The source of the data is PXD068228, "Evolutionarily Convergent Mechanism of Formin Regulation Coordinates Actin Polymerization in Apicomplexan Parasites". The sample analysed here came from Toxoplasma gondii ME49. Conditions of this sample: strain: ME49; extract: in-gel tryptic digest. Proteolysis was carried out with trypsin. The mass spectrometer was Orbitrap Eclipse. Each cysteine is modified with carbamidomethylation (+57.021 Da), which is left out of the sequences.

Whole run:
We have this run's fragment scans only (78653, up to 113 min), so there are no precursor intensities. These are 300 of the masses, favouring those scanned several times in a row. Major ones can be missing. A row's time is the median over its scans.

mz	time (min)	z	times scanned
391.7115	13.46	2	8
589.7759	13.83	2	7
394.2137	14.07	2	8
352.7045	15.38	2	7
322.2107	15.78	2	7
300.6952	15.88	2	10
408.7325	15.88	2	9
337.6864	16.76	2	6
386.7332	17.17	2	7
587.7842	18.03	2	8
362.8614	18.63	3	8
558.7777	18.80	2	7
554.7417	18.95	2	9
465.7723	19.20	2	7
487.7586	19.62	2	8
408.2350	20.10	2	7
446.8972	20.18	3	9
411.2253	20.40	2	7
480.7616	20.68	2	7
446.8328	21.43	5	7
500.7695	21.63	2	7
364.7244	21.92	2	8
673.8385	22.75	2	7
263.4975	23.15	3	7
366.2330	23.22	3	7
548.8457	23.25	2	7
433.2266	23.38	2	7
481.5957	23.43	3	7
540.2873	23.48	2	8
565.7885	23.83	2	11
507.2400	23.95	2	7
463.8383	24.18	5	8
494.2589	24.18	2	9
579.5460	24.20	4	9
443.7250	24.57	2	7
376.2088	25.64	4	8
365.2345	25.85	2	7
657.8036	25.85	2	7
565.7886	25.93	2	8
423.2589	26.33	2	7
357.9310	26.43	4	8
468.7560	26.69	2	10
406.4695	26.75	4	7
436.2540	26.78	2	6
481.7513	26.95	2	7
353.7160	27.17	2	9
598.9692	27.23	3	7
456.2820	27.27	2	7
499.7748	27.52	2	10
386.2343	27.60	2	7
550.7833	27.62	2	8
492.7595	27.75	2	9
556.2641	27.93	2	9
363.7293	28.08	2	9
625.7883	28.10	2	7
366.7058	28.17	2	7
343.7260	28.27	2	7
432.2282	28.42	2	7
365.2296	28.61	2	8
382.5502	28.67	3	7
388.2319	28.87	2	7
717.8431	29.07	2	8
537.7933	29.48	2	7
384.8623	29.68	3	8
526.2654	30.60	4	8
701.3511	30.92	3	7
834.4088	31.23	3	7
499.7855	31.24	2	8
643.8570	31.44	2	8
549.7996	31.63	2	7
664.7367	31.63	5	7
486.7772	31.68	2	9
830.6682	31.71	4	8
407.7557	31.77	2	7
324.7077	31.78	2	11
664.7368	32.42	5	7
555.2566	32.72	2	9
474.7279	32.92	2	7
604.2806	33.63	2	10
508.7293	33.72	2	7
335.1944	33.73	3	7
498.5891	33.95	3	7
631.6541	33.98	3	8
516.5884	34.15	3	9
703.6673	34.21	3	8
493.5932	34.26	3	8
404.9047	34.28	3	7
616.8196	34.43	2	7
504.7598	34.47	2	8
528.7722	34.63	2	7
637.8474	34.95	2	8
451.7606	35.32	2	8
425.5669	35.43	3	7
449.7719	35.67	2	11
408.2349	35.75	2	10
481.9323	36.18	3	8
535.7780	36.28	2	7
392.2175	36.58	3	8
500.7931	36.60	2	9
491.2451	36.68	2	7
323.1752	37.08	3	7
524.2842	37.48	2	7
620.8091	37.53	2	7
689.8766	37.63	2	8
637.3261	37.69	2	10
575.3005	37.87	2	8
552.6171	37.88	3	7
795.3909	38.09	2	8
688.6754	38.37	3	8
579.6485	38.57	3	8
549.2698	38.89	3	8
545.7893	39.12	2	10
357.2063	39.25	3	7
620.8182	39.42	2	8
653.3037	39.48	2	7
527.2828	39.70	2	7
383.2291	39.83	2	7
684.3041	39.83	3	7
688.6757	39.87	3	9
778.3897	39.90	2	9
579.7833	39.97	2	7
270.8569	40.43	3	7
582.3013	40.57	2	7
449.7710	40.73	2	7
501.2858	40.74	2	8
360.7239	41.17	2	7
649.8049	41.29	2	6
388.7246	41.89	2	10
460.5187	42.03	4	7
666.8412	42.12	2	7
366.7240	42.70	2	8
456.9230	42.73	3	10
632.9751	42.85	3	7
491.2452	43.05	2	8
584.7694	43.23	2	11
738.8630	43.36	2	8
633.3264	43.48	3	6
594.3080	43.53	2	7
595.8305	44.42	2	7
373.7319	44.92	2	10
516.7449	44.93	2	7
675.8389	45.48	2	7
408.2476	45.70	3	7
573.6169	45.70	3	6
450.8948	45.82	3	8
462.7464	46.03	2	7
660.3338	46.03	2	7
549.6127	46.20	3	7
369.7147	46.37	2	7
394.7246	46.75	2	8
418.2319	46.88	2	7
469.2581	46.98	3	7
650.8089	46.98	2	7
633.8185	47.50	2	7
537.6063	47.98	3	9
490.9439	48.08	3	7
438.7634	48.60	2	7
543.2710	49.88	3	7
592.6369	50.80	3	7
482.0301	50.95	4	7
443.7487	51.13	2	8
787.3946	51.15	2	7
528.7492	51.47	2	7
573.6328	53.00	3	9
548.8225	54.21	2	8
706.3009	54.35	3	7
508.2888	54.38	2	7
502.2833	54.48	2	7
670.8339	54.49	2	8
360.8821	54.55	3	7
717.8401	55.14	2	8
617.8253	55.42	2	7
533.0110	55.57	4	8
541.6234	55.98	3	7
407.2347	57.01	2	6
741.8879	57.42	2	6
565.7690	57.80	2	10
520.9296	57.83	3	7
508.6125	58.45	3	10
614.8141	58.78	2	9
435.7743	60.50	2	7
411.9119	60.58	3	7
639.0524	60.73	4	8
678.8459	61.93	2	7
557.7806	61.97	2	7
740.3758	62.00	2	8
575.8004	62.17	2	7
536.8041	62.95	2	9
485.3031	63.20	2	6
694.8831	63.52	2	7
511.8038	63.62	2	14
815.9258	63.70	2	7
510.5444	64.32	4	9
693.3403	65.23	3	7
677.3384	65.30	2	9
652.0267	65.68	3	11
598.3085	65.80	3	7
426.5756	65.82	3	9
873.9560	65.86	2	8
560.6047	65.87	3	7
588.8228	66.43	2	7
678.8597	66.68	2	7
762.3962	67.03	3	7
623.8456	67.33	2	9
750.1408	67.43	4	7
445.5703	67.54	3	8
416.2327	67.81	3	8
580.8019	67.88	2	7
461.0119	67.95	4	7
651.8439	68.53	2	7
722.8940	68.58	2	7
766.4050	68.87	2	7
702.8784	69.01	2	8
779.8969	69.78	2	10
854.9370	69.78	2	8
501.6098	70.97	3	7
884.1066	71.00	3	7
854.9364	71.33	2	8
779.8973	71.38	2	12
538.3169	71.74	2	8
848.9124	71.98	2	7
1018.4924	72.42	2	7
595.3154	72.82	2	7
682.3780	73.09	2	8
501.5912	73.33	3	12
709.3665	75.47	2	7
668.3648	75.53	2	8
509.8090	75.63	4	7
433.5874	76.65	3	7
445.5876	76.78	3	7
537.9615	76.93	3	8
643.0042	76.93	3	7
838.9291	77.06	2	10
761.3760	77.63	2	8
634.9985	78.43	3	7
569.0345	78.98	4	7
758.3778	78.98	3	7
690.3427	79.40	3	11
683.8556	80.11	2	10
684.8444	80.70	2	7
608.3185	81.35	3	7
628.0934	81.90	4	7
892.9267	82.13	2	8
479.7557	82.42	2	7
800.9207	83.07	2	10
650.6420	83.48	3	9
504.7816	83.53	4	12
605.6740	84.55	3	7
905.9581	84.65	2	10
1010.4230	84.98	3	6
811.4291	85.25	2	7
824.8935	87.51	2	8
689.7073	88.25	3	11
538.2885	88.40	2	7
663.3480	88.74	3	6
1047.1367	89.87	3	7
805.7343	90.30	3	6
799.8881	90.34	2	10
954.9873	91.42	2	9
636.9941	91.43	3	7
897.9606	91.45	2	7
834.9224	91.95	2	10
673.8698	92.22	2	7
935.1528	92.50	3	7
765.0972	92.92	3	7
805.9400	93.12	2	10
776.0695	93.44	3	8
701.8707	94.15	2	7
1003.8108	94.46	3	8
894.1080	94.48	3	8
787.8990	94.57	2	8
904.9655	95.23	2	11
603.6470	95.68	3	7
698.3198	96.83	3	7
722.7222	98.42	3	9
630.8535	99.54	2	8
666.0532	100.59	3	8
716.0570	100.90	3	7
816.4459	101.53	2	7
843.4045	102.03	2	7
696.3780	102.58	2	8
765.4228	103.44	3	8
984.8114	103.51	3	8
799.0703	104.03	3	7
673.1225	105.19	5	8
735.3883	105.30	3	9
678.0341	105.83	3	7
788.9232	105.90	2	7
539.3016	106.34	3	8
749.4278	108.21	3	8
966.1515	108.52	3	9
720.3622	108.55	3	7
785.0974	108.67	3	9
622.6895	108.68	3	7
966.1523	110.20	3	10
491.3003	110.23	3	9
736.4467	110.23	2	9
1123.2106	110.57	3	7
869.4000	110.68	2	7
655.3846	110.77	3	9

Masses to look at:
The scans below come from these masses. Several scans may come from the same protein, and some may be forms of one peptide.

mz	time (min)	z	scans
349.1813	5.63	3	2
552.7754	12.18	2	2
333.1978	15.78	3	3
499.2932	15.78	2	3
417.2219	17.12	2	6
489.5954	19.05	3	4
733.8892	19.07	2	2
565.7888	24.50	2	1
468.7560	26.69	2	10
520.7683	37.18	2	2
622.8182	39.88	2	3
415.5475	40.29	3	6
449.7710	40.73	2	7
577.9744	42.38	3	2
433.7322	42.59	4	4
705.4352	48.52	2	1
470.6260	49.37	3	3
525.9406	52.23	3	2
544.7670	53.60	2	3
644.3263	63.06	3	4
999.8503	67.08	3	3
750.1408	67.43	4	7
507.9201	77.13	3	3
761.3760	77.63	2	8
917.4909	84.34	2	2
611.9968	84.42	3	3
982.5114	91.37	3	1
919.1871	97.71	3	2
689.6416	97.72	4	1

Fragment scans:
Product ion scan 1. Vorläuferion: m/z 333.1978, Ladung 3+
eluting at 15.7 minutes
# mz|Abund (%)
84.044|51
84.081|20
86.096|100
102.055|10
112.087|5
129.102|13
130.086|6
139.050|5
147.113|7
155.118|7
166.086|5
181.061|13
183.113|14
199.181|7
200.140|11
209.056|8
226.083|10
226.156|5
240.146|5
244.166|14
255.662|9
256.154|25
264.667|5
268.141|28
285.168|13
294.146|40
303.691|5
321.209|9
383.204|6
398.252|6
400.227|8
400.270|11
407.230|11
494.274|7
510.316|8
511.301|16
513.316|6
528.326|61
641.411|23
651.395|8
Top candidate: ENIIQRPK
Estimated confidence: firm
Other contenders: none close
From: Alveolin domain containing intermediate filament IMC1 (ALV1, A0A125YFV7)
Interpreted peaks: 84.04 (imm E-H2O); 84.08 (imm K-NH3); 86.10 (imm L/I); 102.06 (a1); 112.09 (imm R-NH3); 129.10 (y1-H2O); 130.09 (y1-NH3); 147.11 (y1); 226.08 (b2-H2O); 226.16 (y2-H2O); 244.17 (y2); 256.15 (y4-NH3^2+); 264.67 (y4^2+); 285.17 (int(QR)); 321.21 (y5^2+); 398.25 (int(IQR)); 400.27 (y3); 510.32 (y4-H2O); 511.30 (y4-NH3); 528.33 (y4); 641.41 (y5)

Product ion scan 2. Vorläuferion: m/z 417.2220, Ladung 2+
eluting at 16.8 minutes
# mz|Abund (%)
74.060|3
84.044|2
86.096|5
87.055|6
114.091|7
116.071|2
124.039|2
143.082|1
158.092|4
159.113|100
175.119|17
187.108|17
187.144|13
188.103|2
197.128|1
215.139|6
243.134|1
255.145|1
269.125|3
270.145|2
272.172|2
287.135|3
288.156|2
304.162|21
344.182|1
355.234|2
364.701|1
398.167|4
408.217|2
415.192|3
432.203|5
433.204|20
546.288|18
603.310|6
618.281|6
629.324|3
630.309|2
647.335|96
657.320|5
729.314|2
Top candidate: SVTLEER
Estimated confidence: firm
Other contenders: none close
From: Alveolin domain containing intermediate filament IMC1 (ALV1, A0A125YFV7)
Interpreted peaks: 74.06 (imm T); 84.04 (imm E-H2O); 86.10 (imm L/I); 158.09 (y1-NH3); 159.11 (a2); 175.12 (y1); 187.11 (b2); 187.14 (int(TL-CO)); 197.13 (int(TL-H2O)); 215.14 (int(TL)); 243.13 (int(LE)); 270.15 (b3-H2O); 287.14 (y2-NH3); 288.16 (b3); 304.16 (y2); 344.18 (int(TLE)); 364.70 (y6-H2O^2+); 408.22 (precursor-H2O^2+); 415.19 (y3-H2O); 433.20 (y3); 546.29 (y4); 629.32 (y5-H2O); 630.31 (y5-NH3); 647.34 (y5)

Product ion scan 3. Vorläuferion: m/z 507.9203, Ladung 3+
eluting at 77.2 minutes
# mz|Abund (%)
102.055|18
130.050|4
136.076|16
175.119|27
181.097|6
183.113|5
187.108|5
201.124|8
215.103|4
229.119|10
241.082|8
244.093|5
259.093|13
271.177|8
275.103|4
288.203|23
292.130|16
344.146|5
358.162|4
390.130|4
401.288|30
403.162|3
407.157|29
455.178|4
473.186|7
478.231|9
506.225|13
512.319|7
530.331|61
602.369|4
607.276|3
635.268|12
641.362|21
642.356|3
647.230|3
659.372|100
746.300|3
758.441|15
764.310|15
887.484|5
Top candidate: YQDVEEVEEIIR
Estimated confidence: firm
Other contenders: none close
From: Alveolin domain containing intermediate filament IMC1 (ALV1, A0A125YFV7)
Interpreted peaks: 102.06 (imm E); 136.08 (imm Y); 175.12 (y1); 187.11 (int(DV-CO)); 201.12 (int(VE-CO)); 215.10 (int(DV)); 229.12 (int(VE)); 241.08 (int(EE-H2O)); 244.09 (int(QD)); 259.09 (int(EE)); 271.18 (y2-NH3); 275.10 (b2-NH3); 288.20 (y2); 292.13 (b2); 344.15 (int(DVE)); 358.16 (int(VEE)); 390.13 (b3-NH3); 401.29 (y3); 407.16 (b3); 473.19 (int(DVEE)); 478.23 (a4); 506.23 (b4); 512.32 (y4-H2O); 530.33 (y4); 607.28 (a5); 635.27 (b5); 641.36 (y5-H2O); 659.37 (y5); 746.30 (b6-H2O); 758.44 (y6); 764.31 (b6); 887.48 (y7)

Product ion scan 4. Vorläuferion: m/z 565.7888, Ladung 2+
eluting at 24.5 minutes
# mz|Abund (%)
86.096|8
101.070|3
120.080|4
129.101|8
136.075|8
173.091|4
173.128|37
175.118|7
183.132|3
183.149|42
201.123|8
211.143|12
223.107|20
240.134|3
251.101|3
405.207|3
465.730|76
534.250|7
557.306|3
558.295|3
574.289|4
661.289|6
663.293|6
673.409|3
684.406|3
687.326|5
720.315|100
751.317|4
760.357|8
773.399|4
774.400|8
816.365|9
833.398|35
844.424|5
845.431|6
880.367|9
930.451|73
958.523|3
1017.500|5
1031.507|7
Top candidate: TVPIGEETER
Estimated confidence: firm
Other contenders: none close
From: Alveolin domain containing intermediate filament IMC1 (ALV1, A0A125YFV7)
Interpreted peaks: 86.10 (imm L/I); 173.13 (a2); 175.12 (y1); 183.15 (int(PI-CO)); 201.12 (b2); 211.14 (int(PI)); 405.21 (y3); 465.73 (y8^2+); 534.25 (y4); 663.29 (y5); 720.32 (y6); 816.37 (y7-NH3); 833.40 (y7); 930.45 (y8)

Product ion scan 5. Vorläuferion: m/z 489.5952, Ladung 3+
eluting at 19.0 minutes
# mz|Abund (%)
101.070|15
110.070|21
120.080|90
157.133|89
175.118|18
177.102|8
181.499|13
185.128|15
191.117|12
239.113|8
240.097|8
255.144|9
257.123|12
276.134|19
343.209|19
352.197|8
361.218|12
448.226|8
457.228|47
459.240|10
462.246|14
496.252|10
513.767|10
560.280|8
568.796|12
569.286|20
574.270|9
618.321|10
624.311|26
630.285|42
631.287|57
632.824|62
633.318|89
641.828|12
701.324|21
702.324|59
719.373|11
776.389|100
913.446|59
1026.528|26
Top candidate: ALQQLHGTQESVR
Estimated confidence: firm
Other contenders: none close
From: Alveolin domain containing intermediate filament IMC1 (ALV1, A0A125YFV7)
Interpreted peaks: 101.07 (imm Q); 110.07 (imm H); 157.13 (a2); 175.12 (y1); 185.13 (b2); 257.12 (int(QQ)); 343.21 (y3-H2O); 361.22 (y3); 448.23 (y8-H2O^2+); 457.23 (y8^2+); 513.77 (y9^2+); 568.80 (y10-H2O^2+); 569.29 (y10-NH3^2+); 618.32 (y5); 632.82 (y11-H2O^2+); 633.32 (y11-NH3^2+); 641.83 (y11^2+); 719.37 (y6); 776.39 (y7); 913.45 (y8); 1026.53 (y9)

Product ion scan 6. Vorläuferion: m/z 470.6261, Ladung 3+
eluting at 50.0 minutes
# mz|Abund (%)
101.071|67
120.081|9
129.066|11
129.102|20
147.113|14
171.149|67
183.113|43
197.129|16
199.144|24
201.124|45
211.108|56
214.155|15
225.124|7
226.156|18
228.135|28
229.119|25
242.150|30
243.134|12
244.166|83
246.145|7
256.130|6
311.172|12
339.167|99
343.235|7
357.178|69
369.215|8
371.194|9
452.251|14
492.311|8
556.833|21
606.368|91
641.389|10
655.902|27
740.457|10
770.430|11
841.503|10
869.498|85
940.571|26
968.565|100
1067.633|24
Top candidate: VVVEEK(me3)IVEVPK
Estimated confidence: fair
Other contenders: none close
From: Alveolin domain containing intermediate filament IMC1 (ALV1, A0A125YFV7), if the peptide is right
Interpreted peaks: 129.10 (y1-H2O); 147.11 (y1); 171.15 (a2); 199.14 (b2); 226.16 (y2-H2O); 244.17 (y2); 343.24 (y3); 492.31 (y8^2+); 556.83 (y9^2+); 606.37 (y10^2+); 655.90 (y11^2+); 1067.63 (b9)

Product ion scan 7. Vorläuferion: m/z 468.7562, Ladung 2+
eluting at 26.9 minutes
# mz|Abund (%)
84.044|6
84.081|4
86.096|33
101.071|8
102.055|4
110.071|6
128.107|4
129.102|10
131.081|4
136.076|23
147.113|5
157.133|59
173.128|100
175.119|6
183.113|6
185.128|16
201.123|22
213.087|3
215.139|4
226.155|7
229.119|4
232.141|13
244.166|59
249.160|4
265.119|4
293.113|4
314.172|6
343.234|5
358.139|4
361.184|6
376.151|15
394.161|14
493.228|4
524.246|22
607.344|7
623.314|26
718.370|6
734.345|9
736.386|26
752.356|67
Top candidate: TVETYVPK
Estimated confidence: firm
Other contenders: none close
From: Alveolin domain containing intermediate filament IMC1 (ALV1, A0A125YFV7)
Interpreted peaks: 84.04 (imm E-H2O); 84.08 (imm K-NH3); 102.06 (imm E); 129.10 (y1-H2O); 136.08 (imm Y); 147.11 (y1); 173.13 (a2); 183.11 (b2-H2O); 201.12 (b2); 226.16 (y2-H2O); 229.12 (int(VE)); 244.17 (y2); 265.12 (int(TY)); 343.23 (y3); 376.15 (int(ETY-H2O)); 394.16 (int(ETY)); 493.23 (int(VETY)); 607.34 (y5); 718.37 (y6-H2O); 736.39 (y6)
Probable co-eluting peptide: AIEVYEGR, charge 2, m/z 468.74; its peaks: 175.12 (y1); 185.13 (b2); 232.14 (y2); 314.17 (b3); 361.18 (y3); 524.25 (y4); 623.31 (y5); 752.36 (y6)

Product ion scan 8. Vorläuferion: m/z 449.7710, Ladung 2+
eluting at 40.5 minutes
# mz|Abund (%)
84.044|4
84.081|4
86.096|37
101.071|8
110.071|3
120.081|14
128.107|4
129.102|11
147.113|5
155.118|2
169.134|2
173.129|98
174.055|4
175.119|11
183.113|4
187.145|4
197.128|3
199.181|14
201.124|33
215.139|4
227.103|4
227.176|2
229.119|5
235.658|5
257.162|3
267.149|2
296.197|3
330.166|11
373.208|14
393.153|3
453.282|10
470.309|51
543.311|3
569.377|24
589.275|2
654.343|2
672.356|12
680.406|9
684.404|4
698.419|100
Top candidate: TVEVPVVR
Estimated confidence: firm
Other contenders: none close
From: Alveolin domain containing intermediate filament IMC1 (ALV1, A0A125YFV7)
Interpreted peaks: 84.04 (imm E-H2O); 169.13 (int(VP-CO)); 173.13 (a2); 175.12 (y1); 183.11 (b2-H2O); 197.13 (int(VP)); 201.12 (b2); 229.12 (int(VE)); 235.66 (y4^2+); 257.16 (y2-NH3); 296.20 (int(VPV)); 330.17 (b3); 453.28 (y4-NH3); 470.31 (y4); 569.38 (y5); 680.41 (y6-H2O); 698.42 (y6)

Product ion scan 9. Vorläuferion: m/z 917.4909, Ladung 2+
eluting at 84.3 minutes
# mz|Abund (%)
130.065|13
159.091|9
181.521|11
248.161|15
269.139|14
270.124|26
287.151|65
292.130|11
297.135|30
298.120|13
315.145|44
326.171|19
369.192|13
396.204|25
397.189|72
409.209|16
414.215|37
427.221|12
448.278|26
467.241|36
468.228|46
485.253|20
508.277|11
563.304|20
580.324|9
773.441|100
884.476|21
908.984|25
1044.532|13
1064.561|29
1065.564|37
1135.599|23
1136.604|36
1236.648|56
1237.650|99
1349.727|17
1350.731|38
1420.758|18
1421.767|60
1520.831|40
Top candidate: QWVAITAYQPIDTVTK
Estimated confidence: firm
Other contenders: none close
From: Alveolin domain containing intermediate filament IMC1 (ALV1, A0A125YFV7)
Interpreted peaks: 159.09 (imm W); 248.16 (y2); 287.15 (a2); 292.13 (int(YQ)); 297.14 (b2-H2O); 298.12 (b2-NH3); 315.15 (b2); 326.17 (int(PID)); 396.20 (b3-H2O); 397.19 (b3-NH3); 414.22 (b3); 427.22 (int(PIDT)); 448.28 (y4); 467.24 (b4-H2O); 468.23 (b4-NH3); 485.25 (b4); 563.30 (y5); 580.32 (b5-H2O); 773.44 (y7); 884.48 (y8-NH3); 908.98 (precursor-NH3^2+); 1064.56 (y9); 1065.56 (y9 M+1); 1135.60 (y10); 1236.65 (y11); 1349.73 (y12); 1420.76 (y13)

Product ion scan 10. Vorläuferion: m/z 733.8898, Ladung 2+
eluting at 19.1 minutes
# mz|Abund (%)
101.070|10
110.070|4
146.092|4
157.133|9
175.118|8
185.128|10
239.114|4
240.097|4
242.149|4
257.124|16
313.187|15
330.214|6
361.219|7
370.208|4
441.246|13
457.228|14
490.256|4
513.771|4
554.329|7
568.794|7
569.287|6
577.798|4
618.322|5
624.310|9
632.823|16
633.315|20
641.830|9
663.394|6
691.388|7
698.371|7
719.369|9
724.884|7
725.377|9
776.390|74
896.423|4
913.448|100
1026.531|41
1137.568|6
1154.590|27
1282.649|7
The same neutral mass as scan 5, at another charge and at about the same time. Recurring here: that scan's y5, y6, y7, y8, y8^2+, y9, y9^2+ and y11^2+.
Top candidate: ALQQLHGTQESVR
Estimated confidence: firm
Other contenders: none close
From: Alveolin domain containing intermediate filament IMC1 (ALV1, A0A125YFV7)
Interpreted peaks: 101.07 (imm Q); 110.07 (imm H); 157.13 (a2); 175.12 (y1); 185.13 (b2); 242.15 (int(LQ)); 257.12 (int(QQ)); 313.19 (b3); 361.22 (y3); 370.21 (int(LQQ)); 441.25 (b4); 457.23 (y8^2+); 513.77 (y9^2+); 554.33 (b5); 568.79 (y10-H2O^2+); 569.29 (y10-NH3^2+); 577.80 (y10^2+); 618.32 (y5); 632.82 (y11-H2O^2+); 633.32 (y11-NH3^2+); 641.83 (y11^2+); 663.39 (a6); 691.39 (b6); 698.37 (y12^2+); 719.37 (y6); 724.88 (precursor-H2O^2+); 725.38 (precursor-NH3^2+); 776.39 (y7); 896.42 (y8-NH3); 913.45 (y8); 1026.53 (y9); 1137.57 (y10-NH3); 1154.59 (y10); 1282.65 (y11)

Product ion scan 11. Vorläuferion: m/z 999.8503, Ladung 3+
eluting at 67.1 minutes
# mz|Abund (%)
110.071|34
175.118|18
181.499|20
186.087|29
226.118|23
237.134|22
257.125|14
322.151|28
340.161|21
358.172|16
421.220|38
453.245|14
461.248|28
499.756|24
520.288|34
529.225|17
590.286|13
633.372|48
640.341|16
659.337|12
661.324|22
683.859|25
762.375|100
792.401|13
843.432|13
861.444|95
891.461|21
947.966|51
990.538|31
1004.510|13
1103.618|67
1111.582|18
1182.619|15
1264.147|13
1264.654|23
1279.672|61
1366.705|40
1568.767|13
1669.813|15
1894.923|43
Top candidate: GQATLPSHVVLPQTSDSPAIHVTAEASQR
Estimated confidence: firm
Other contenders: none close
From: Alveolin domain containing intermediate filament IMC1 (ALV1, A0A125YFV7)
Interpreted peaks: 110.07 (imm H); 175.12 (y1); 186.09 (b2); 226.12 (int(PQ)); 237.13 (int(HV)); 257.13 (b3); 322.15 (int(PSH)); 340.16 (b4-H2O); 358.17 (b4); 421.22 (int(PSHV)); 453.25 (b5-H2O); 461.25 (y4); 499.76 (y9^2+); 520.29 (int(PSHVV)); 529.23 (int(PQTSD)); 590.29 (y5); 633.37 (int(PSHVVL)); 640.34 (y12^2+); 661.32 (y6); 683.86 (y13^2+); 762.38 (y7); 792.40 (b8); 843.43 (y8-H2O); 861.44 (y8); 891.46 (b9); 947.97 (y18^2+); 990.54 (b10); 1004.51 (y19^2+); 1103.62 (b11); 1111.58 (y10); 1182.62 (y11); 1264.15 (y24^2+); 1264.65 (y24^2+ M+1); 1279.67 (y12); 1366.71 (y13); 1568.77 (y15); 1669.81 (y16); 1894.92 (y18)

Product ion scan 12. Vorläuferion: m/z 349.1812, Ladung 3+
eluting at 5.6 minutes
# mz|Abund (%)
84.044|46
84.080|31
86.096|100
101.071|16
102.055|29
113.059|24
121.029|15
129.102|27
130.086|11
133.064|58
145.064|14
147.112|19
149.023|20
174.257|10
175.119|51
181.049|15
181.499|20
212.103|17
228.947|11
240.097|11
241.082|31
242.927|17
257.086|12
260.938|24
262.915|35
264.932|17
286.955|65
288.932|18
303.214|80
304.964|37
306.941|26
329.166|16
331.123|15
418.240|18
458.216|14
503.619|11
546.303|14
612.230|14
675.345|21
Top candidate: IQEEQDKR
Estimated confidence: firm
Other contenders: none close
From: Alveolin domain containing intermediate filament IMC1 (ALV1, A0A125YFV7)
Interpreted peaks: 84.04 (imm E-H2O); 84.08 (imm K-NH3); 86.10 (imm L/I); 101.07 (imm Q); 102.06 (imm E); 175.12 (y1); 303.21 (y2); 329.17 (y5-H2O^2+); 418.24 (y3); 458.22 (y7-NH3^2+); 546.30 (y4); 675.35 (y5)

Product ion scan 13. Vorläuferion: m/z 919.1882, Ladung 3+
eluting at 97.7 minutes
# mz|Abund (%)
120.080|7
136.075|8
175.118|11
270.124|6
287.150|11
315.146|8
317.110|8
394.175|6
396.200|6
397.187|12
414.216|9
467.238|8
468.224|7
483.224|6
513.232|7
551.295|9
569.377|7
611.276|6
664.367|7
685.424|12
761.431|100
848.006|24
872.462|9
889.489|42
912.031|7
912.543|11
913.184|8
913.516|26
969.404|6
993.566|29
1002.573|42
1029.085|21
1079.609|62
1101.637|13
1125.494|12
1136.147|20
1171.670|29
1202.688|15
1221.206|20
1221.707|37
Top candidate: QWVAITAYQPIDTVTK(me3)TVEVPVVR
Estimated confidence: speculative
Other contenders: none close
From: Alveolin domain containing intermediate filament IMC1 (ALV1, A0A125YFV7), if the peptide is right
Interpreted peaks: 136.08 (imm Y); 175.12 (y1); 287.15 (a2); 315.15 (b2); 396.20 (b3-H2O); 397.19 (b3-NH3); 414.22 (b3); 467.24 (b4-H2O); 468.22 (b4-NH3); 569.38 (y5); 685.42 (y12^2+); 848.01 (y15^2+); 912.03 (y16^2+); 913.18 (precursor-H2O^3+); 913.52 (precursor-NH3^3+); 993.57 (y17^2+); 1029.09 (y18^2+); 1079.61 (y19^2+); 1136.15 (y20^2+); 1171.67 (y21^2+); 1221.21 (y22^2+); 1221.71 (y22^2+ M+1)

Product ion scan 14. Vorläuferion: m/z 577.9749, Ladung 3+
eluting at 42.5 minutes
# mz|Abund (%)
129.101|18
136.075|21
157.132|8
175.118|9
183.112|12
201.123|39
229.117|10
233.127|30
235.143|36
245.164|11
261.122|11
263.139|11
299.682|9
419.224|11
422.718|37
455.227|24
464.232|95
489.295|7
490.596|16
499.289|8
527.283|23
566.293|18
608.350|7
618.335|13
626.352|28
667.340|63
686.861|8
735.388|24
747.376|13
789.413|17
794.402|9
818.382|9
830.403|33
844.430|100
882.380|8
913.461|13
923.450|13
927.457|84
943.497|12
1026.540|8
Top candidate: YVPKDSVVPEEWKR
Estimated confidence: firm
Other contenders: none close
From: Alveolin domain containing intermediate filament IMC1 (ALV1, A0A125YFV7)
Interpreted peaks: 136.08 (imm Y); 175.12 (y1); 235.14 (a2); 263.14 (b2); 422.72 (y6^2+); 489.30 (y3); 490.60 (y12^3+); 527.28 (int(PKDSV)); 618.34 (y4); 626.35 (int(PKDSVV)); 686.86 (y11^2+); 735.39 (y12^2+); 747.38 (y5); 789.41 (b7); 844.43 (y6); 943.50 (y7)

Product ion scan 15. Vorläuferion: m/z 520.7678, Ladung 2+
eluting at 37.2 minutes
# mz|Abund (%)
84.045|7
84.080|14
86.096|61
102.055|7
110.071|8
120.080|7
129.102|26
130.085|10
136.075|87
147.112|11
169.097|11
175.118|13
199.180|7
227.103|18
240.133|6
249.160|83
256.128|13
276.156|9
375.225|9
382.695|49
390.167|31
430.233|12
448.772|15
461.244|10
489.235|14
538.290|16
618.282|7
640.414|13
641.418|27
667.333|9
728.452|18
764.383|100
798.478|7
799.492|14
Top candidate: YIPEYVEK
Estimated confidence: firm
Other contenders: none close
From: Alveolin domain containing intermediate filament IMC1 (ALV1, A0A125YFV7)
Interpreted peaks: 84.05 (imm E-H2O); 84.08 (imm K-NH3); 86.10 (imm L/I); 102.06 (imm E); 129.10 (y1-H2O); 130.09 (y1-NH3); 136.08 (imm Y); 147.11 (y1); 227.10 (int(PE)); 249.16 (a2); 276.16 (y2); 375.23 (y3); 382.70 (y6^2+); 390.17 (int(PEY)); 430.23 (y7-H2O^2+); 489.24 (int(PEYV)); 538.29 (y4); 618.28 (int(PEYVE)); 667.33 (y5); 764.38 (y6)

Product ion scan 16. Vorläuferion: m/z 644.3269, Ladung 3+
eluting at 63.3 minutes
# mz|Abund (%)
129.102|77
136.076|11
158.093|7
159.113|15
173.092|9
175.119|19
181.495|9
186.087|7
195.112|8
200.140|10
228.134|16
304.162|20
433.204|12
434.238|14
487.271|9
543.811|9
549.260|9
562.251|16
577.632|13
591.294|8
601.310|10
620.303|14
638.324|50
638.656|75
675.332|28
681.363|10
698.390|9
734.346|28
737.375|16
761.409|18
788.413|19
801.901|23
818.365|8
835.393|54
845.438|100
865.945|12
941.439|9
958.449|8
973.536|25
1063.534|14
Top candidate: EAKEEEELKGLLEEER
Estimated confidence: firm
Other contenders: none close
From: Alveolin domain containing intermediate filament IMC1 (ALV1, A0A125YFV7)
Interpreted peaks: 158.09 (y1-NH3); 173.09 (a2); 175.12 (y1); 200.14 (int(AK)); 304.16 (y2); 433.20 (y3); 487.27 (y8^2+); 543.81 (y9^2+); 562.25 (y4); 577.63 (y14^3+); 601.31 (y15^3+); 620.30 (b11-NH3^2+); 638.32 (precursor-H2O^3+); 638.66 (precursor-NH3^3+); 675.33 (y5); 737.38 (y12^2+); 788.41 (y6); 801.90 (y13^2+); 845.44 (y7); 865.95 (y14^2+); 958.45 (b8); 973.54 (y8)

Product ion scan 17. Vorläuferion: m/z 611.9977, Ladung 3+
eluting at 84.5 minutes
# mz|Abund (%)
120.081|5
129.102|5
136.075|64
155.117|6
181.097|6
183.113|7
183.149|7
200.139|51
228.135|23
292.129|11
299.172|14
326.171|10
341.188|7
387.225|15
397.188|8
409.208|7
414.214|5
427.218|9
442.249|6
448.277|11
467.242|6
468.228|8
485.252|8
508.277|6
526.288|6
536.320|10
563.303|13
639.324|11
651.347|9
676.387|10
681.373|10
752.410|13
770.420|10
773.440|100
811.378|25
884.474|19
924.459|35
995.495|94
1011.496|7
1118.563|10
The same neutral mass as scan 9, at another charge and at about the same time. The peaks in common include scan 9's b3, b4, y4, y5 and y7.
Top candidate: QWVAITAYQPIDTVTK
Estimated confidence: good
Other contenders: none close
From: Alveolin domain containing intermediate filament IMC1 (ALV1, A0A125YFV7)
Interpreted peaks: 129.10 (y1-H2O); 136.08 (imm Y); 292.13 (int(YQ)); 326.17 (int(PID)); 387.23 (y7^2+); 397.19 (b3-NH3); 414.21 (b3); 427.22 (int(PIDT)); 442.25 (y8-H2O^2+); 448.28 (y4); 467.24 (b4-H2O); 468.23 (b4-NH3); 485.25 (b4); 526.29 (int(PIDTV)); 563.30 (y5); 676.39 (y6); 681.37 (b6-H2O); 752.41 (b7-H2O); 770.42 (b7); 773.44 (y7); 884.47 (y8-NH3)
Probable co-eluting peptide: NIALCDFLTR, charge 2, m/z 611.82; its peaks: 228.14 (b2); 299.17 (b3); 536.32 (y4); 651.35 (y5); 811.38 (y6); 924.46 (y7); 995.50 (y8)

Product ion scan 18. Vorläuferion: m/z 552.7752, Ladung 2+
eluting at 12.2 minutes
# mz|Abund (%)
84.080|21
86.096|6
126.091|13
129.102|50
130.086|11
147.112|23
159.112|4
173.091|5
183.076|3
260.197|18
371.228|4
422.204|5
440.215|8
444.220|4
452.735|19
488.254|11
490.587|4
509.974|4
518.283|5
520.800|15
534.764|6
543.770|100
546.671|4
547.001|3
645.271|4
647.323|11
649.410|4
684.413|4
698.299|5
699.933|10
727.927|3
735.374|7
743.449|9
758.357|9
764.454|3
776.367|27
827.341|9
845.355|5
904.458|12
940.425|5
Top candidate: EAKEEEELK
Estimated confidence: firm
Other contenders: none close
From: Alveolin domain containing intermediate filament IMC1 (ALV1, A0A125YFV7)
Interpreted peaks: 84.08 (imm K-NH3); 86.10 (imm L/I); 129.10 (y1-H2O); 130.09 (y1-NH3); 147.11 (y1); 173.09 (a2); 183.08 (b2-H2O); 260.20 (y2); 371.23 (y3-H2O); 440.22 (b4-H2O); 444.22 (y7-NH3^2+); 452.74 (y7^2+); 488.25 (y8^2+); 518.28 (y4); 543.77 (precursor-H2O^2+); 647.32 (y5); 698.30 (b6-H2O); 758.36 (y6-H2O); 776.37 (y6); 827.34 (b7-H2O); 845.36 (b7); 904.46 (y7); 940.43 (b8-H2O)

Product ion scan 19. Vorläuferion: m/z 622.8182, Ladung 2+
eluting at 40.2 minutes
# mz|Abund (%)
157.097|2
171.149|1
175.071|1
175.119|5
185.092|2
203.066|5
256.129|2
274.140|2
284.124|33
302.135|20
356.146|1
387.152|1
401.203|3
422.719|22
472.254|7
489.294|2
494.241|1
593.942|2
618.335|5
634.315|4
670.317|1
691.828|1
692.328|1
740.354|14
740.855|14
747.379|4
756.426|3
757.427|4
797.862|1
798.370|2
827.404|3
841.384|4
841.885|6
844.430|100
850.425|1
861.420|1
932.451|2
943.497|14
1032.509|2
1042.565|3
Compared with scan 14, the neutral mass is about 487.28 Da lighter. Shared peaks include scan 14's y1, y3, y4, y5, y6, y6^2+ and y7. Moved by the same mass: scan 14's b7 to 302.14 (b3 here).
Top candidate: DSVVPEEWKR
Estimated confidence: firm
Other contenders: none close
From: Alveolin domain containing intermediate filament IMC1 (ALV1, A0A125YFV7)
Interpreted peaks: 175.07 (a2); 175.12 (y1); 203.07 (b2); 274.14 (a3); 284.12 (b3-H2O); 302.14 (b3); 356.15 (int(PEE)); 401.20 (b4); 422.72 (y6^2+); 472.25 (y7^2+); 489.29 (y3); 618.34 (y4); 670.32 (int(PEEWK)); 747.38 (y5); 827.40 (y6-NH3); 844.43 (y6); 943.50 (y7); 1042.57 (y8)

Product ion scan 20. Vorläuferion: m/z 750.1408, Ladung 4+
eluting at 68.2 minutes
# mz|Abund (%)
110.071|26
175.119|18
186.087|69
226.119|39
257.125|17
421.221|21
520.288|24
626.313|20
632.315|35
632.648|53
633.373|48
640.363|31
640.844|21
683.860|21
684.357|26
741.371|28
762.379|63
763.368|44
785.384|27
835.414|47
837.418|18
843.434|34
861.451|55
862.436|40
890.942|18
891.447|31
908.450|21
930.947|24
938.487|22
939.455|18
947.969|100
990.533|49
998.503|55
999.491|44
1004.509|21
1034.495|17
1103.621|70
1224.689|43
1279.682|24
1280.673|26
The same neutral mass as scan 11, in a different charge state. Shared peaks include that scan's b11, y1, y7, y8, y12, y13^2+, y18^2+ and y19^2+.
Top candidate: GQATLPSHVVLPQTSDSPAIHVTAEASQR
Estimated confidence: good
Other contenders: none close
From: Alveolin domain containing intermediate filament IMC1 (ALV1, A0A125YFV7)
Interpreted peaks: 110.07 (imm H); 175.12 (y1); 186.09 (b2); 226.12 (int(PQ)); 257.13 (b3); 421.22 (int(PSHV)); 520.29 (int(PSHVV)); 632.32 (y18^3+); 632.65 (y18^3+ M+1); 633.37 (int(PSHVVL)); 683.86 (y13^2+); 684.36 (y13^2+ M+1); 741.37 (y14^2+); 762.38 (y7); 835.41 (y16^2+); 843.43 (y8-H2O); 861.45 (y8); 939.46 (y18-NH3^2+); 947.97 (y18^2+); 990.53 (b10); 998.50 (y9); 1004.51 (y19^2+); 1103.62 (b11); 1279.68 (y12)

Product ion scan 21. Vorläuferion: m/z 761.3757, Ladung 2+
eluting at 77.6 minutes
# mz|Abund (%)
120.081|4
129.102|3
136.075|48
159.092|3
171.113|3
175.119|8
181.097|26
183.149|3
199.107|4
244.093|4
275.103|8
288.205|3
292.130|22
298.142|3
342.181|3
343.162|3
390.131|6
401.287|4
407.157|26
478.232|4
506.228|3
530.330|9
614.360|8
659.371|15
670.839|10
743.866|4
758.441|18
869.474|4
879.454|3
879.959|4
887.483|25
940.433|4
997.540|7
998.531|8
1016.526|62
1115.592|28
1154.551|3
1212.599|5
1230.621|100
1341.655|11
Same neutral mass as scan 3, at another charge and at about the same time. Recurring here: that scan's b4, y1, y2, y3, y4, y5, y6 and y7.
Top candidate: YQDVEEVEEIIR
Estimated confidence: firm
Other contenders: none close
From: Alveolin domain containing intermediate filament IMC1 (ALV1, A0A125YFV7)
Interpreted peaks: 136.08 (imm Y); 175.12 (y1); 244.09 (int(QD)); 275.10 (b2-NH3); 288.21 (y2); 292.13 (b2); 343.16 (int(QDV)); 390.13 (b3-NH3); 401.29 (y3); 407.16 (b3); 478.23 (a4); 506.23 (b4); 530.33 (y4); 659.37 (y5); 670.84 (y11-H2O^2+); 758.44 (y6); 869.47 (y7-H2O); 887.48 (y7); 1016.53 (y8); 1115.59 (y9); 1230.62 (y10); 1341.66 (y11-NH3)

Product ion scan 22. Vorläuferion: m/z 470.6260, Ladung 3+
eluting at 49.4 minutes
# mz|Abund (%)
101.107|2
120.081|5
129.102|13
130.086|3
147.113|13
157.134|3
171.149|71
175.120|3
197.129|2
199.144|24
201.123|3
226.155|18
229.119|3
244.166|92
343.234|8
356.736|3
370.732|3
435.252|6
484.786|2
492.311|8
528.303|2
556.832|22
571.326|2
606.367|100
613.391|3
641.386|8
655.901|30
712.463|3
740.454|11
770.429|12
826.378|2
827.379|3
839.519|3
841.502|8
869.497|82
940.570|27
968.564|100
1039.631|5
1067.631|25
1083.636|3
Top candidate: VVVEEK(me3)IVEVPK
Estimated confidence: fair
Other contenders: none close
From: Alveolin domain containing intermediate filament IMC1 (ALV1, A0A125YFV7), if the peptide is right
Interpreted peaks: 101.11 (imm K); 129.10 (y1-H2O); 130.09 (y1-NH3); 147.11 (y1); 171.15 (a2); 197.13 (int(VP)); 199.14 (b2); 201.12 (int(VE-CO)); 226.16 (y2-H2O); 229.12 (int(VE)); 244.17 (y2); 343.23 (y3); 492.31 (y8^2+); 528.30 (int(VEEK(me3))); 556.83 (y9^2+); 606.37 (y10^2+); 655.90 (y11^2+); 839.52 (b7); 1067.63 (b9)

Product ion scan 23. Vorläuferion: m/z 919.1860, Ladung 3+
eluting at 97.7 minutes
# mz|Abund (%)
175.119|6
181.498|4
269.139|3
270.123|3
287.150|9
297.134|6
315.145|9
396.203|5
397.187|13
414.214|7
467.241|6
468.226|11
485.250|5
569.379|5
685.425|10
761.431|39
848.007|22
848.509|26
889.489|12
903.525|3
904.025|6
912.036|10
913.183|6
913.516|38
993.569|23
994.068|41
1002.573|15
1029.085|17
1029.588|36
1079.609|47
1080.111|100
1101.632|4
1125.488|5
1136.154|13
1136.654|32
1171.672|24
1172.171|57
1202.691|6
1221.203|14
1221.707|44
Relative to scan 17, the neutral mass is about 921.56 Da heavier. Shared peaks include that scan's b3 and b4. Moved by the same mass, divided by the ion's charge: scan 17's y7^2+ to 848.01 (y15^2+ here).
Top candidate: QWVAITAYQPIDTVTK(me3)TVEVPVVR
Estimated confidence: fair
Other contenders: none close
From: Alveolin domain containing intermediate filament IMC1 (ALV1, A0A125YFV7), if the peptide is right
Interpreted peaks: 175.12 (y1); 287.15 (a2); 297.13 (b2-H2O); 315.15 (b2); 396.20 (b3-H2O); 397.19 (b3-NH3); 414.21 (b3); 467.24 (b4-H2O); 468.23 (b4-NH3); 485.25 (b4); 569.38 (y5); 685.43 (y12^2+); 848.01 (y15^2+); 848.51 (y15^2+ M+1); 903.53 (y16-NH3^2+); 904.03 (y16-NH3^2+ M+1); 912.04 (y16^2+); 913.18 (precursor-H2O^3+); 913.52 (precursor-NH3^3+); 993.57 (y17^2+); 994.07 (y17^2+ M+1); 1029.09 (y18^2+); 1029.59 (y18^2+ M+1); 1079.61 (y19^2+); 1080.11 (y19^2+ M+1); 1136.15 (y20^2+); 1136.65 (y20^2+ M+1); 1171.67 (y21^2+); 1172.17 (y21^2+ M+1); 1221.20 (y22^2+)

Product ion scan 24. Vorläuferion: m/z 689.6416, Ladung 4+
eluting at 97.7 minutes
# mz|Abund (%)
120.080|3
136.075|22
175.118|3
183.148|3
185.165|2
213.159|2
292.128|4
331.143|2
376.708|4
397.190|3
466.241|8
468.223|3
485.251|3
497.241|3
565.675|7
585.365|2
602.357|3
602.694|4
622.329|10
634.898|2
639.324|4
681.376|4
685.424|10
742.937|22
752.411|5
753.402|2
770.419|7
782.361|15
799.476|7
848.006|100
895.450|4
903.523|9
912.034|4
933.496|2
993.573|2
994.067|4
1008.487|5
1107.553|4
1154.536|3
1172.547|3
Top candidate: QWVAITAYQPIDTVTK(me3)TVEVPVVR
Estimated confidence: speculative
Other contenders: none close
From: Alveolin domain containing intermediate filament IMC1 (ALV1, A0A125YFV7), if the peptide is right
Interpreted peaks: 136.08 (imm Y); 175.12 (y1); 292.13 (int(YQ)); 397.19 (b3-NH3); 468.22 (b4-NH3); 485.25 (b4); 565.68 (y15^3+); 585.37 (y10^2+); 634.90 (y11^2+); 681.38 (b6-H2O); 685.42 (y12^2+); 742.94 (y13^2+); 752.41 (b7-H2O); 753.40 (b7-NH3); 770.42 (b7); 799.48 (y14^2+); 848.01 (y15^2+); 903.52 (y16-NH3^2+); 912.03 (y16^2+); 933.50 (b8); 993.57 (y17^2+); 994.07 (y17^2+ M+1)

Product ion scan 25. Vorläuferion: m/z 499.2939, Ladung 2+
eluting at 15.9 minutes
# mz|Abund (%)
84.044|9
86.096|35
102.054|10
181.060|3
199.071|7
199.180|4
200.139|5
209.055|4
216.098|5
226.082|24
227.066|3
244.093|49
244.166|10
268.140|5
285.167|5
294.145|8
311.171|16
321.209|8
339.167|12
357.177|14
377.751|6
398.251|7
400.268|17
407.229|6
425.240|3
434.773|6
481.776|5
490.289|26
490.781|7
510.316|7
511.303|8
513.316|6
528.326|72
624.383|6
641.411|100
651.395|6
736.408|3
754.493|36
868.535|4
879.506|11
The same neutral mass as scan 1, at another charge and at about the same time. Shared peaks include scan 1's y2, y3, y4, y5 and y5^2+.
Top candidate: ENIIQRPK
Estimated confidence: firm
Other contenders: none close
From: Alveolin domain containing intermediate filament IMC1 (ALV1, A0A125YFV7)
Interpreted peaks: 84.04 (imm E-H2O); 86.10 (imm L/I); 102.05 (a1); 216.10 (a2); 226.08 (b2-H2O); 227.07 (b2-NH3); 244.09 (b2); 244.17 (y2); 285.17 (int(QR)); 321.21 (y5^2+); 339.17 (b3-H2O); 357.18 (b3); 377.75 (y6^2+); 398.25 (int(IQR)); 400.27 (y3); 434.77 (y7^2+); 490.29 (precursor-H2O^2+); 490.78 (precursor-NH3^2+); 510.32 (y4-H2O); 511.30 (y4-NH3); 528.33 (y4); 624.38 (y5-NH3); 641.41 (y5); 736.41 (b6-H2O); 754.49 (y6); 868.54 (y7)

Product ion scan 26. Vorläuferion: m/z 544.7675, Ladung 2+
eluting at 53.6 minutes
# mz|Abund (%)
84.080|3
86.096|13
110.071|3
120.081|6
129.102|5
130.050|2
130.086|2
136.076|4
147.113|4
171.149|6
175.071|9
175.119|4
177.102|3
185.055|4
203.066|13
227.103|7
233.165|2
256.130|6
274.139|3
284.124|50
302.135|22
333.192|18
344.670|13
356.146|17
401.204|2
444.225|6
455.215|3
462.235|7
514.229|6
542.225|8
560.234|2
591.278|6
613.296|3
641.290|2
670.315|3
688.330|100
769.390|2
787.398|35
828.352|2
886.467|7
Against scan 19, the neutral mass is about 156.10 Da lighter. Shared peaks include scan 19's b2, b3 and b4. Shifted by that mass, divided by the ion's charge: scan 19's y3 to 333.19 (y2 here), y4 to 462.24 (y3 here), y5 to 591.28 (y4 here), y6 to 688.33 (y5 here), y6^2+ to 344.67 (y5^2+ here).
Top candidate: DSVVPEEWK
Estimated confidence: firm
Other contenders: none close
From: Alveolin domain containing intermediate filament IMC1 (ALV1, A0A125YFV7)
Interpreted peaks: 84.08 (imm K-NH3); 129.10 (y1-H2O); 130.09 (y1-NH3); 147.11 (y1); 175.07 (a2); 185.06 (b2-H2O); 203.07 (b2); 227.10 (int(PE)); 274.14 (a3); 284.12 (b3-H2O); 302.14 (b3); 333.19 (y2); 344.67 (y5^2+); 356.15 (int(PEE)); 401.20 (b4); 444.23 (y3-H2O); 455.22 (int(VPEE)); 462.24 (y3); 542.23 (int(PEEW)); 591.28 (y4); 670.32 (y5-H2O); 688.33 (y5); 769.39 (y6-H2O); 787.40 (y6); 886.47 (y7)

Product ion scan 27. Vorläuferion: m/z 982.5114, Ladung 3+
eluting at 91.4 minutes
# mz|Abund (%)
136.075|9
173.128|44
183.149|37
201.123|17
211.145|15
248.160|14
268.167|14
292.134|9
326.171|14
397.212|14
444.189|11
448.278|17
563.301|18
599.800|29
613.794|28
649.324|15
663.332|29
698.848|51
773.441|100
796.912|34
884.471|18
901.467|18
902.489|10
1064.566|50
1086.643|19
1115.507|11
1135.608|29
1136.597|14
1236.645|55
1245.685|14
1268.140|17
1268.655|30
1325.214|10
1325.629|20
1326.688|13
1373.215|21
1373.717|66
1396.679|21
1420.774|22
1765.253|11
Compared with scan 17, this peptide measures about 1111.54 Da heavier. The peaks in common include that scan's y4, y5 and y7.
Top candidate: TVPIGEETERQWVAITAYQPIDTVTK
Estimated confidence: good
Other contenders: none close
From: Alveolin domain containing intermediate filament IMC1 (ALV1, A0A125YFV7)
Interpreted peaks: 136.08 (imm Y); 173.13 (a2); 183.15 (int(PI-CO)); 201.12 (b2); 211.15 (int(PI)); 248.16 (y2); 268.17 (int(PIG)); 326.17 (int(PID)); 397.21 (int(PIGE)); 448.28 (y4); 563.30 (y5); 773.44 (y7); 884.47 (y8-NH3); 1064.57 (y9); 1135.61 (y10); 1236.65 (y11); 1268.14 (y22^2+); 1373.22 (y24^2+); 1420.77 (y13)

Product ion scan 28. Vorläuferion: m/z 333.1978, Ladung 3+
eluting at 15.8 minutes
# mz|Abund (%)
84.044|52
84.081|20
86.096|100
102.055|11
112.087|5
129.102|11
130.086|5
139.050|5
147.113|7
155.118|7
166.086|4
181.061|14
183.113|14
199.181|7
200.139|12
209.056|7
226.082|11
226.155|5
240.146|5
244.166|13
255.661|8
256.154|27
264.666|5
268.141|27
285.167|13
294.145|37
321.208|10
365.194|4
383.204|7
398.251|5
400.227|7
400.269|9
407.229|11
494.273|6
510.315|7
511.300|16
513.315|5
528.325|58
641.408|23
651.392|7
The same precursor as scan 1 and at about the same time. Shared peaks include scan 1's y1, y2, y3, y4, y4^2+, y5 and y5^2+.
Top candidate: ENIIQRPK
Estimated confidence: firm
Other contenders: none close
From: Alveolin domain containing intermediate filament IMC1 (ALV1, A0A125YFV7)
Interpreted peaks: 84.04 (imm E-H2O); 84.08 (imm K-NH3); 86.10 (imm L/I); 102.06 (a1); 112.09 (imm R-NH3); 129.10 (y1-H2O); 130.09 (y1-NH3); 147.11 (y1); 226.08 (b2-H2O); 226.16 (y2-H2O); 244.17 (y2); 256.15 (y4-NH3^2+); 264.67 (y4^2+); 285.17 (int(QR)); 321.21 (y5^2+); 398.25 (int(IQR)); 400.27 (y3); 510.32 (y4-H2O); 511.30 (y4-NH3); 528.33 (y4); 641.41 (y5)

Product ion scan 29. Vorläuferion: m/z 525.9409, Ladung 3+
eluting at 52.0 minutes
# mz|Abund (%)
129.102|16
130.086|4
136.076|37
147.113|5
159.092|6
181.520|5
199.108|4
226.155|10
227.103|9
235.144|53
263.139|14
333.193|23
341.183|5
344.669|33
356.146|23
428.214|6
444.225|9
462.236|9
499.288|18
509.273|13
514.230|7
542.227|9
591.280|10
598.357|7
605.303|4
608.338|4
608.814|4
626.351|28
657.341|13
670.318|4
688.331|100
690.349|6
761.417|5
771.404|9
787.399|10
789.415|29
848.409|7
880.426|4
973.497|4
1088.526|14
Compared with scan 14, this peptide measures about 156.10 Da lighter. Recurring here: scan 14's b2 and b7. Shifted by that mass, divided by the ion's charge: that scan's y3 to 333.19 (y2 here), y4 to 462.24 (y3 here), y5 to 591.28 (y4 here), y6 to 688.33 (y5 here), y6^2+ to 344.67 (y5^2+ here).
Top candidate: YVPKDSVVPEEWK
Estimated confidence: firm
Other contenders: none close
From: Alveolin domain containing intermediate filament IMC1 (ALV1, A0A125YFV7)
Interpreted peaks: 129.10 (y1-H2O); 130.09 (y1-NH3); 136.08 (imm Y); 147.11 (y1); 159.09 (imm W); 199.11 (int(PE-CO)); 226.16 (int(PK)); 227.10 (int(PE)); 235.14 (a2); 263.14 (b2); 333.19 (y2); 341.18 (int(PKD)); 344.67 (y5^2+); 356.15 (int(PEE)); 428.21 (int(PKDS)); 444.23 (y3-H2O); 462.24 (y3); 542.23 (int(PEEW)); 591.28 (y4); 608.81 (y10^2+); 626.35 (int(PKDSVV)); 657.34 (y11^2+); 670.32 (y5-H2O); 688.33 (y5); 690.35 (b6); 761.42 (a7); 771.40 (b7-H2O); 787.40 (y6); 789.42 (b7); 973.50 (y8); 1088.53 (y9)

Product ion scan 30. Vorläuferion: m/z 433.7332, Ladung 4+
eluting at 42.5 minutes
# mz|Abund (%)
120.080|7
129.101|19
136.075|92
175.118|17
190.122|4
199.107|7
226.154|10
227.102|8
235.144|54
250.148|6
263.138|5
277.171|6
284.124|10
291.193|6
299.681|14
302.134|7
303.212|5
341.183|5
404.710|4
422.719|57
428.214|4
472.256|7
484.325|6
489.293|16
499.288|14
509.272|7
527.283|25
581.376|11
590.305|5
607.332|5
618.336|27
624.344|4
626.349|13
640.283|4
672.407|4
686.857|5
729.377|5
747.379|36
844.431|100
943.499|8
The same neutral mass as scan 14, in a different charge state and at about the same time. Recurring here: scan 14's b2, y1, y3, y4, y5, y6, y6^2+ and y7.
Top candidate: YVPKDSVVPEEWKR
Estimated confidence: firm
Other contenders: none close
From: Alveolin domain containing intermediate filament IMC1 (ALV1, A0A125YFV7)
Interpreted peaks: 136.08 (imm Y); 175.12 (y1); 199.11 (int(PE-CO)); 226.15 (int(PK)); 227.10 (int(PE)); 235.14 (a2); 263.14 (b2); 284.12 (int(DSV-H2O)); 302.13 (int(DSV)); 303.21 (y2); 341.18 (int(PKD)); 422.72 (y6^2+); 428.21 (int(PKDS)); 472.26 (y7^2+); 489.29 (y3); 527.28 (int(PKDSV)); 618.34 (y4); 626.35 (int(PKDSVV)); 747.38 (y5); 844.43 (y6); 943.50 (y7)

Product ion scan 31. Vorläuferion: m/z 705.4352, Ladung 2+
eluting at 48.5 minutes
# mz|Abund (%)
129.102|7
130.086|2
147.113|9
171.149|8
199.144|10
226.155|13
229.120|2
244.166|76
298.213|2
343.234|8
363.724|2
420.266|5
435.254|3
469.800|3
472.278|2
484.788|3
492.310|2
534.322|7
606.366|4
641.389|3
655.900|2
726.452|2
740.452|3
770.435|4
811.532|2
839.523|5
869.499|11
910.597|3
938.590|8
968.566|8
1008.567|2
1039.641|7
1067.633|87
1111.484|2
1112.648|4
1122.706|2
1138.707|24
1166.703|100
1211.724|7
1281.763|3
Top candidate: VVVEEK(me3)IVEVPK
Estimated confidence: good
Other contenders: none close
From: Alveolin domain containing intermediate filament IMC1 (ALV1, A0A125YFV7)
Interpreted peaks: 129.10 (y1-H2O); 130.09 (y1-NH3); 147.11 (y1); 171.15 (a2); 199.14 (b2); 226.16 (y2-H2O); 229.12 (int(VE)); 244.17 (y2); 298.21 (b3); 343.23 (y3); 363.72 (b6^2+); 420.27 (b7^2+); 469.80 (b8^2+); 472.28 (y4); 492.31 (y8^2+); 534.32 (b9^2+); 606.37 (y10^2+); 655.90 (y11^2+); 811.53 (a7); 839.52 (b7); 910.60 (a8); 938.59 (b8); 1039.64 (a9); 1067.63 (b9); 1112.65 (y9); 1138.71 (a10); 1166.70 (b10); 1211.72 (y10)

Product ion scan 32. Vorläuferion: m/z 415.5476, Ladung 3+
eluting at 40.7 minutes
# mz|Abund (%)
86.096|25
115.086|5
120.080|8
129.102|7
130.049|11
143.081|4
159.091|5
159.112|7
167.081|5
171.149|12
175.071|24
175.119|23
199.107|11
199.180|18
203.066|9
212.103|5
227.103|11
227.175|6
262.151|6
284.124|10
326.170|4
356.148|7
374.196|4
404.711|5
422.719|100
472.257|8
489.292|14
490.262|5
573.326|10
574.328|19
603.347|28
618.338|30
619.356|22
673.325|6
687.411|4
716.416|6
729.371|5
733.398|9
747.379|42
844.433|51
Same neutral mass as scan 19, in a different charge state. The peaks in common include that scan's b2, y1, y3, y4, y5, y6, y6^2+ and y7^2+.
Top candidate: DSVVPEEWKR
Estimated confidence: firm
Other contenders: none close
From: Alveolin domain containing intermediate filament IMC1 (ALV1, A0A125YFV7)
Interpreted peaks: 159.09 (imm W); 175.07 (a2); 175.12 (y1); 199.11 (int(PE-CO)); 203.07 (b2); 227.10 (int(PE)); 284.12 (b3-H2O); 326.17 (int(VPE)); 356.15 (int(PEE)); 374.20 (y5^2+); 422.72 (y6^2+); 472.26 (y7^2+); 489.29 (y3); 618.34 (y4); 729.37 (y5-H2O); 747.38 (y5); 844.43 (y6)

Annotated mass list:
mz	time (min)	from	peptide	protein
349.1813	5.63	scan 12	IQEEQDKR	ALV1
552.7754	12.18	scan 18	EAKEEEELK	ALV1
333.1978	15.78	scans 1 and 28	ENIIQRPK	ALV1
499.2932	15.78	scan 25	ENIIQRPK	ALV1
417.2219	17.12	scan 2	SVTLEER	ALV1
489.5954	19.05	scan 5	ALQQLHGTQESVR	ALV1
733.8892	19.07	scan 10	ALQQLHGTQESVR	ALV1
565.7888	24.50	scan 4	TVPIGEETER	ALV1
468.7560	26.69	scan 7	TVETYVPK	ALV1
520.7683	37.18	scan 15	YIPEYVEK	ALV1
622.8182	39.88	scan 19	DSVVPEEWKR	ALV1
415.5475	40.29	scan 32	DSVVPEEWKR	ALV1
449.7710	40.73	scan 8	TVEVPVVR	ALV1
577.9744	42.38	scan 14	YVPKDSVVPEEWKR	ALV1
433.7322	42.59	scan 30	YVPKDSVVPEEWKR	ALV1
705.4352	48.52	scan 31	VVVEEK(me3)IVEVPK	ALV1
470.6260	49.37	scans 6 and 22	VVVEEK(me3)IVEVPK (uncertain)	ALV1, if the peptide is right
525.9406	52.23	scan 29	YVPKDSVVPEEWK	ALV1
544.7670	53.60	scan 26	DSVVPEEWK	ALV1
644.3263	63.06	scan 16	EAKEEEELKGLLEEER	ALV1
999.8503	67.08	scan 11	GQATLPSHVVLPQTSDSPAIHVTAEASQR	ALV1
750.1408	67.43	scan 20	GQATLPSHVVLPQTSDSPAIHVTAEASQR	ALV1
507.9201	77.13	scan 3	YQDVEEVEEIIR	ALV1
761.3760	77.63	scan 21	YQDVEEVEEIIR	ALV1
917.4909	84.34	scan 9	QWVAITAYQPIDTVTK	ALV1
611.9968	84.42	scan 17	QWVAITAYQPIDTVTK	ALV1
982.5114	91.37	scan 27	TVPIGEETERQWVAITAYQPIDTVTK	ALV1
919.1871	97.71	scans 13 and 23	QWVAITAYQPIDTVTK(me3)TVEVPVVR (uncertain)	ALV1, if the peptide is right
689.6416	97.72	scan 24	QWVAITAYQPIDTVTK(me3)TVEVPVVR (only a guess)	ALV1, if the peptide is right

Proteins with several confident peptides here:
- Scans 1, 2, 3, 4, 5, 7, 8, 9, 10, 11, 12, 14, 15, 16, 17, 18, 19, 20, 21, 25, 26, 27, 28, 29, 30, 31 and 32: 19 peptides of Alveolin domain containing intermediate filament IMC1 (ALV1, A0A125YFV7). These scans cover residues 21-49, 55-74, 80-141, 174-181, 202-235 and 243-258 of its 609 residues. Scans 6, 13, 22, 23 and 24 may belong here too.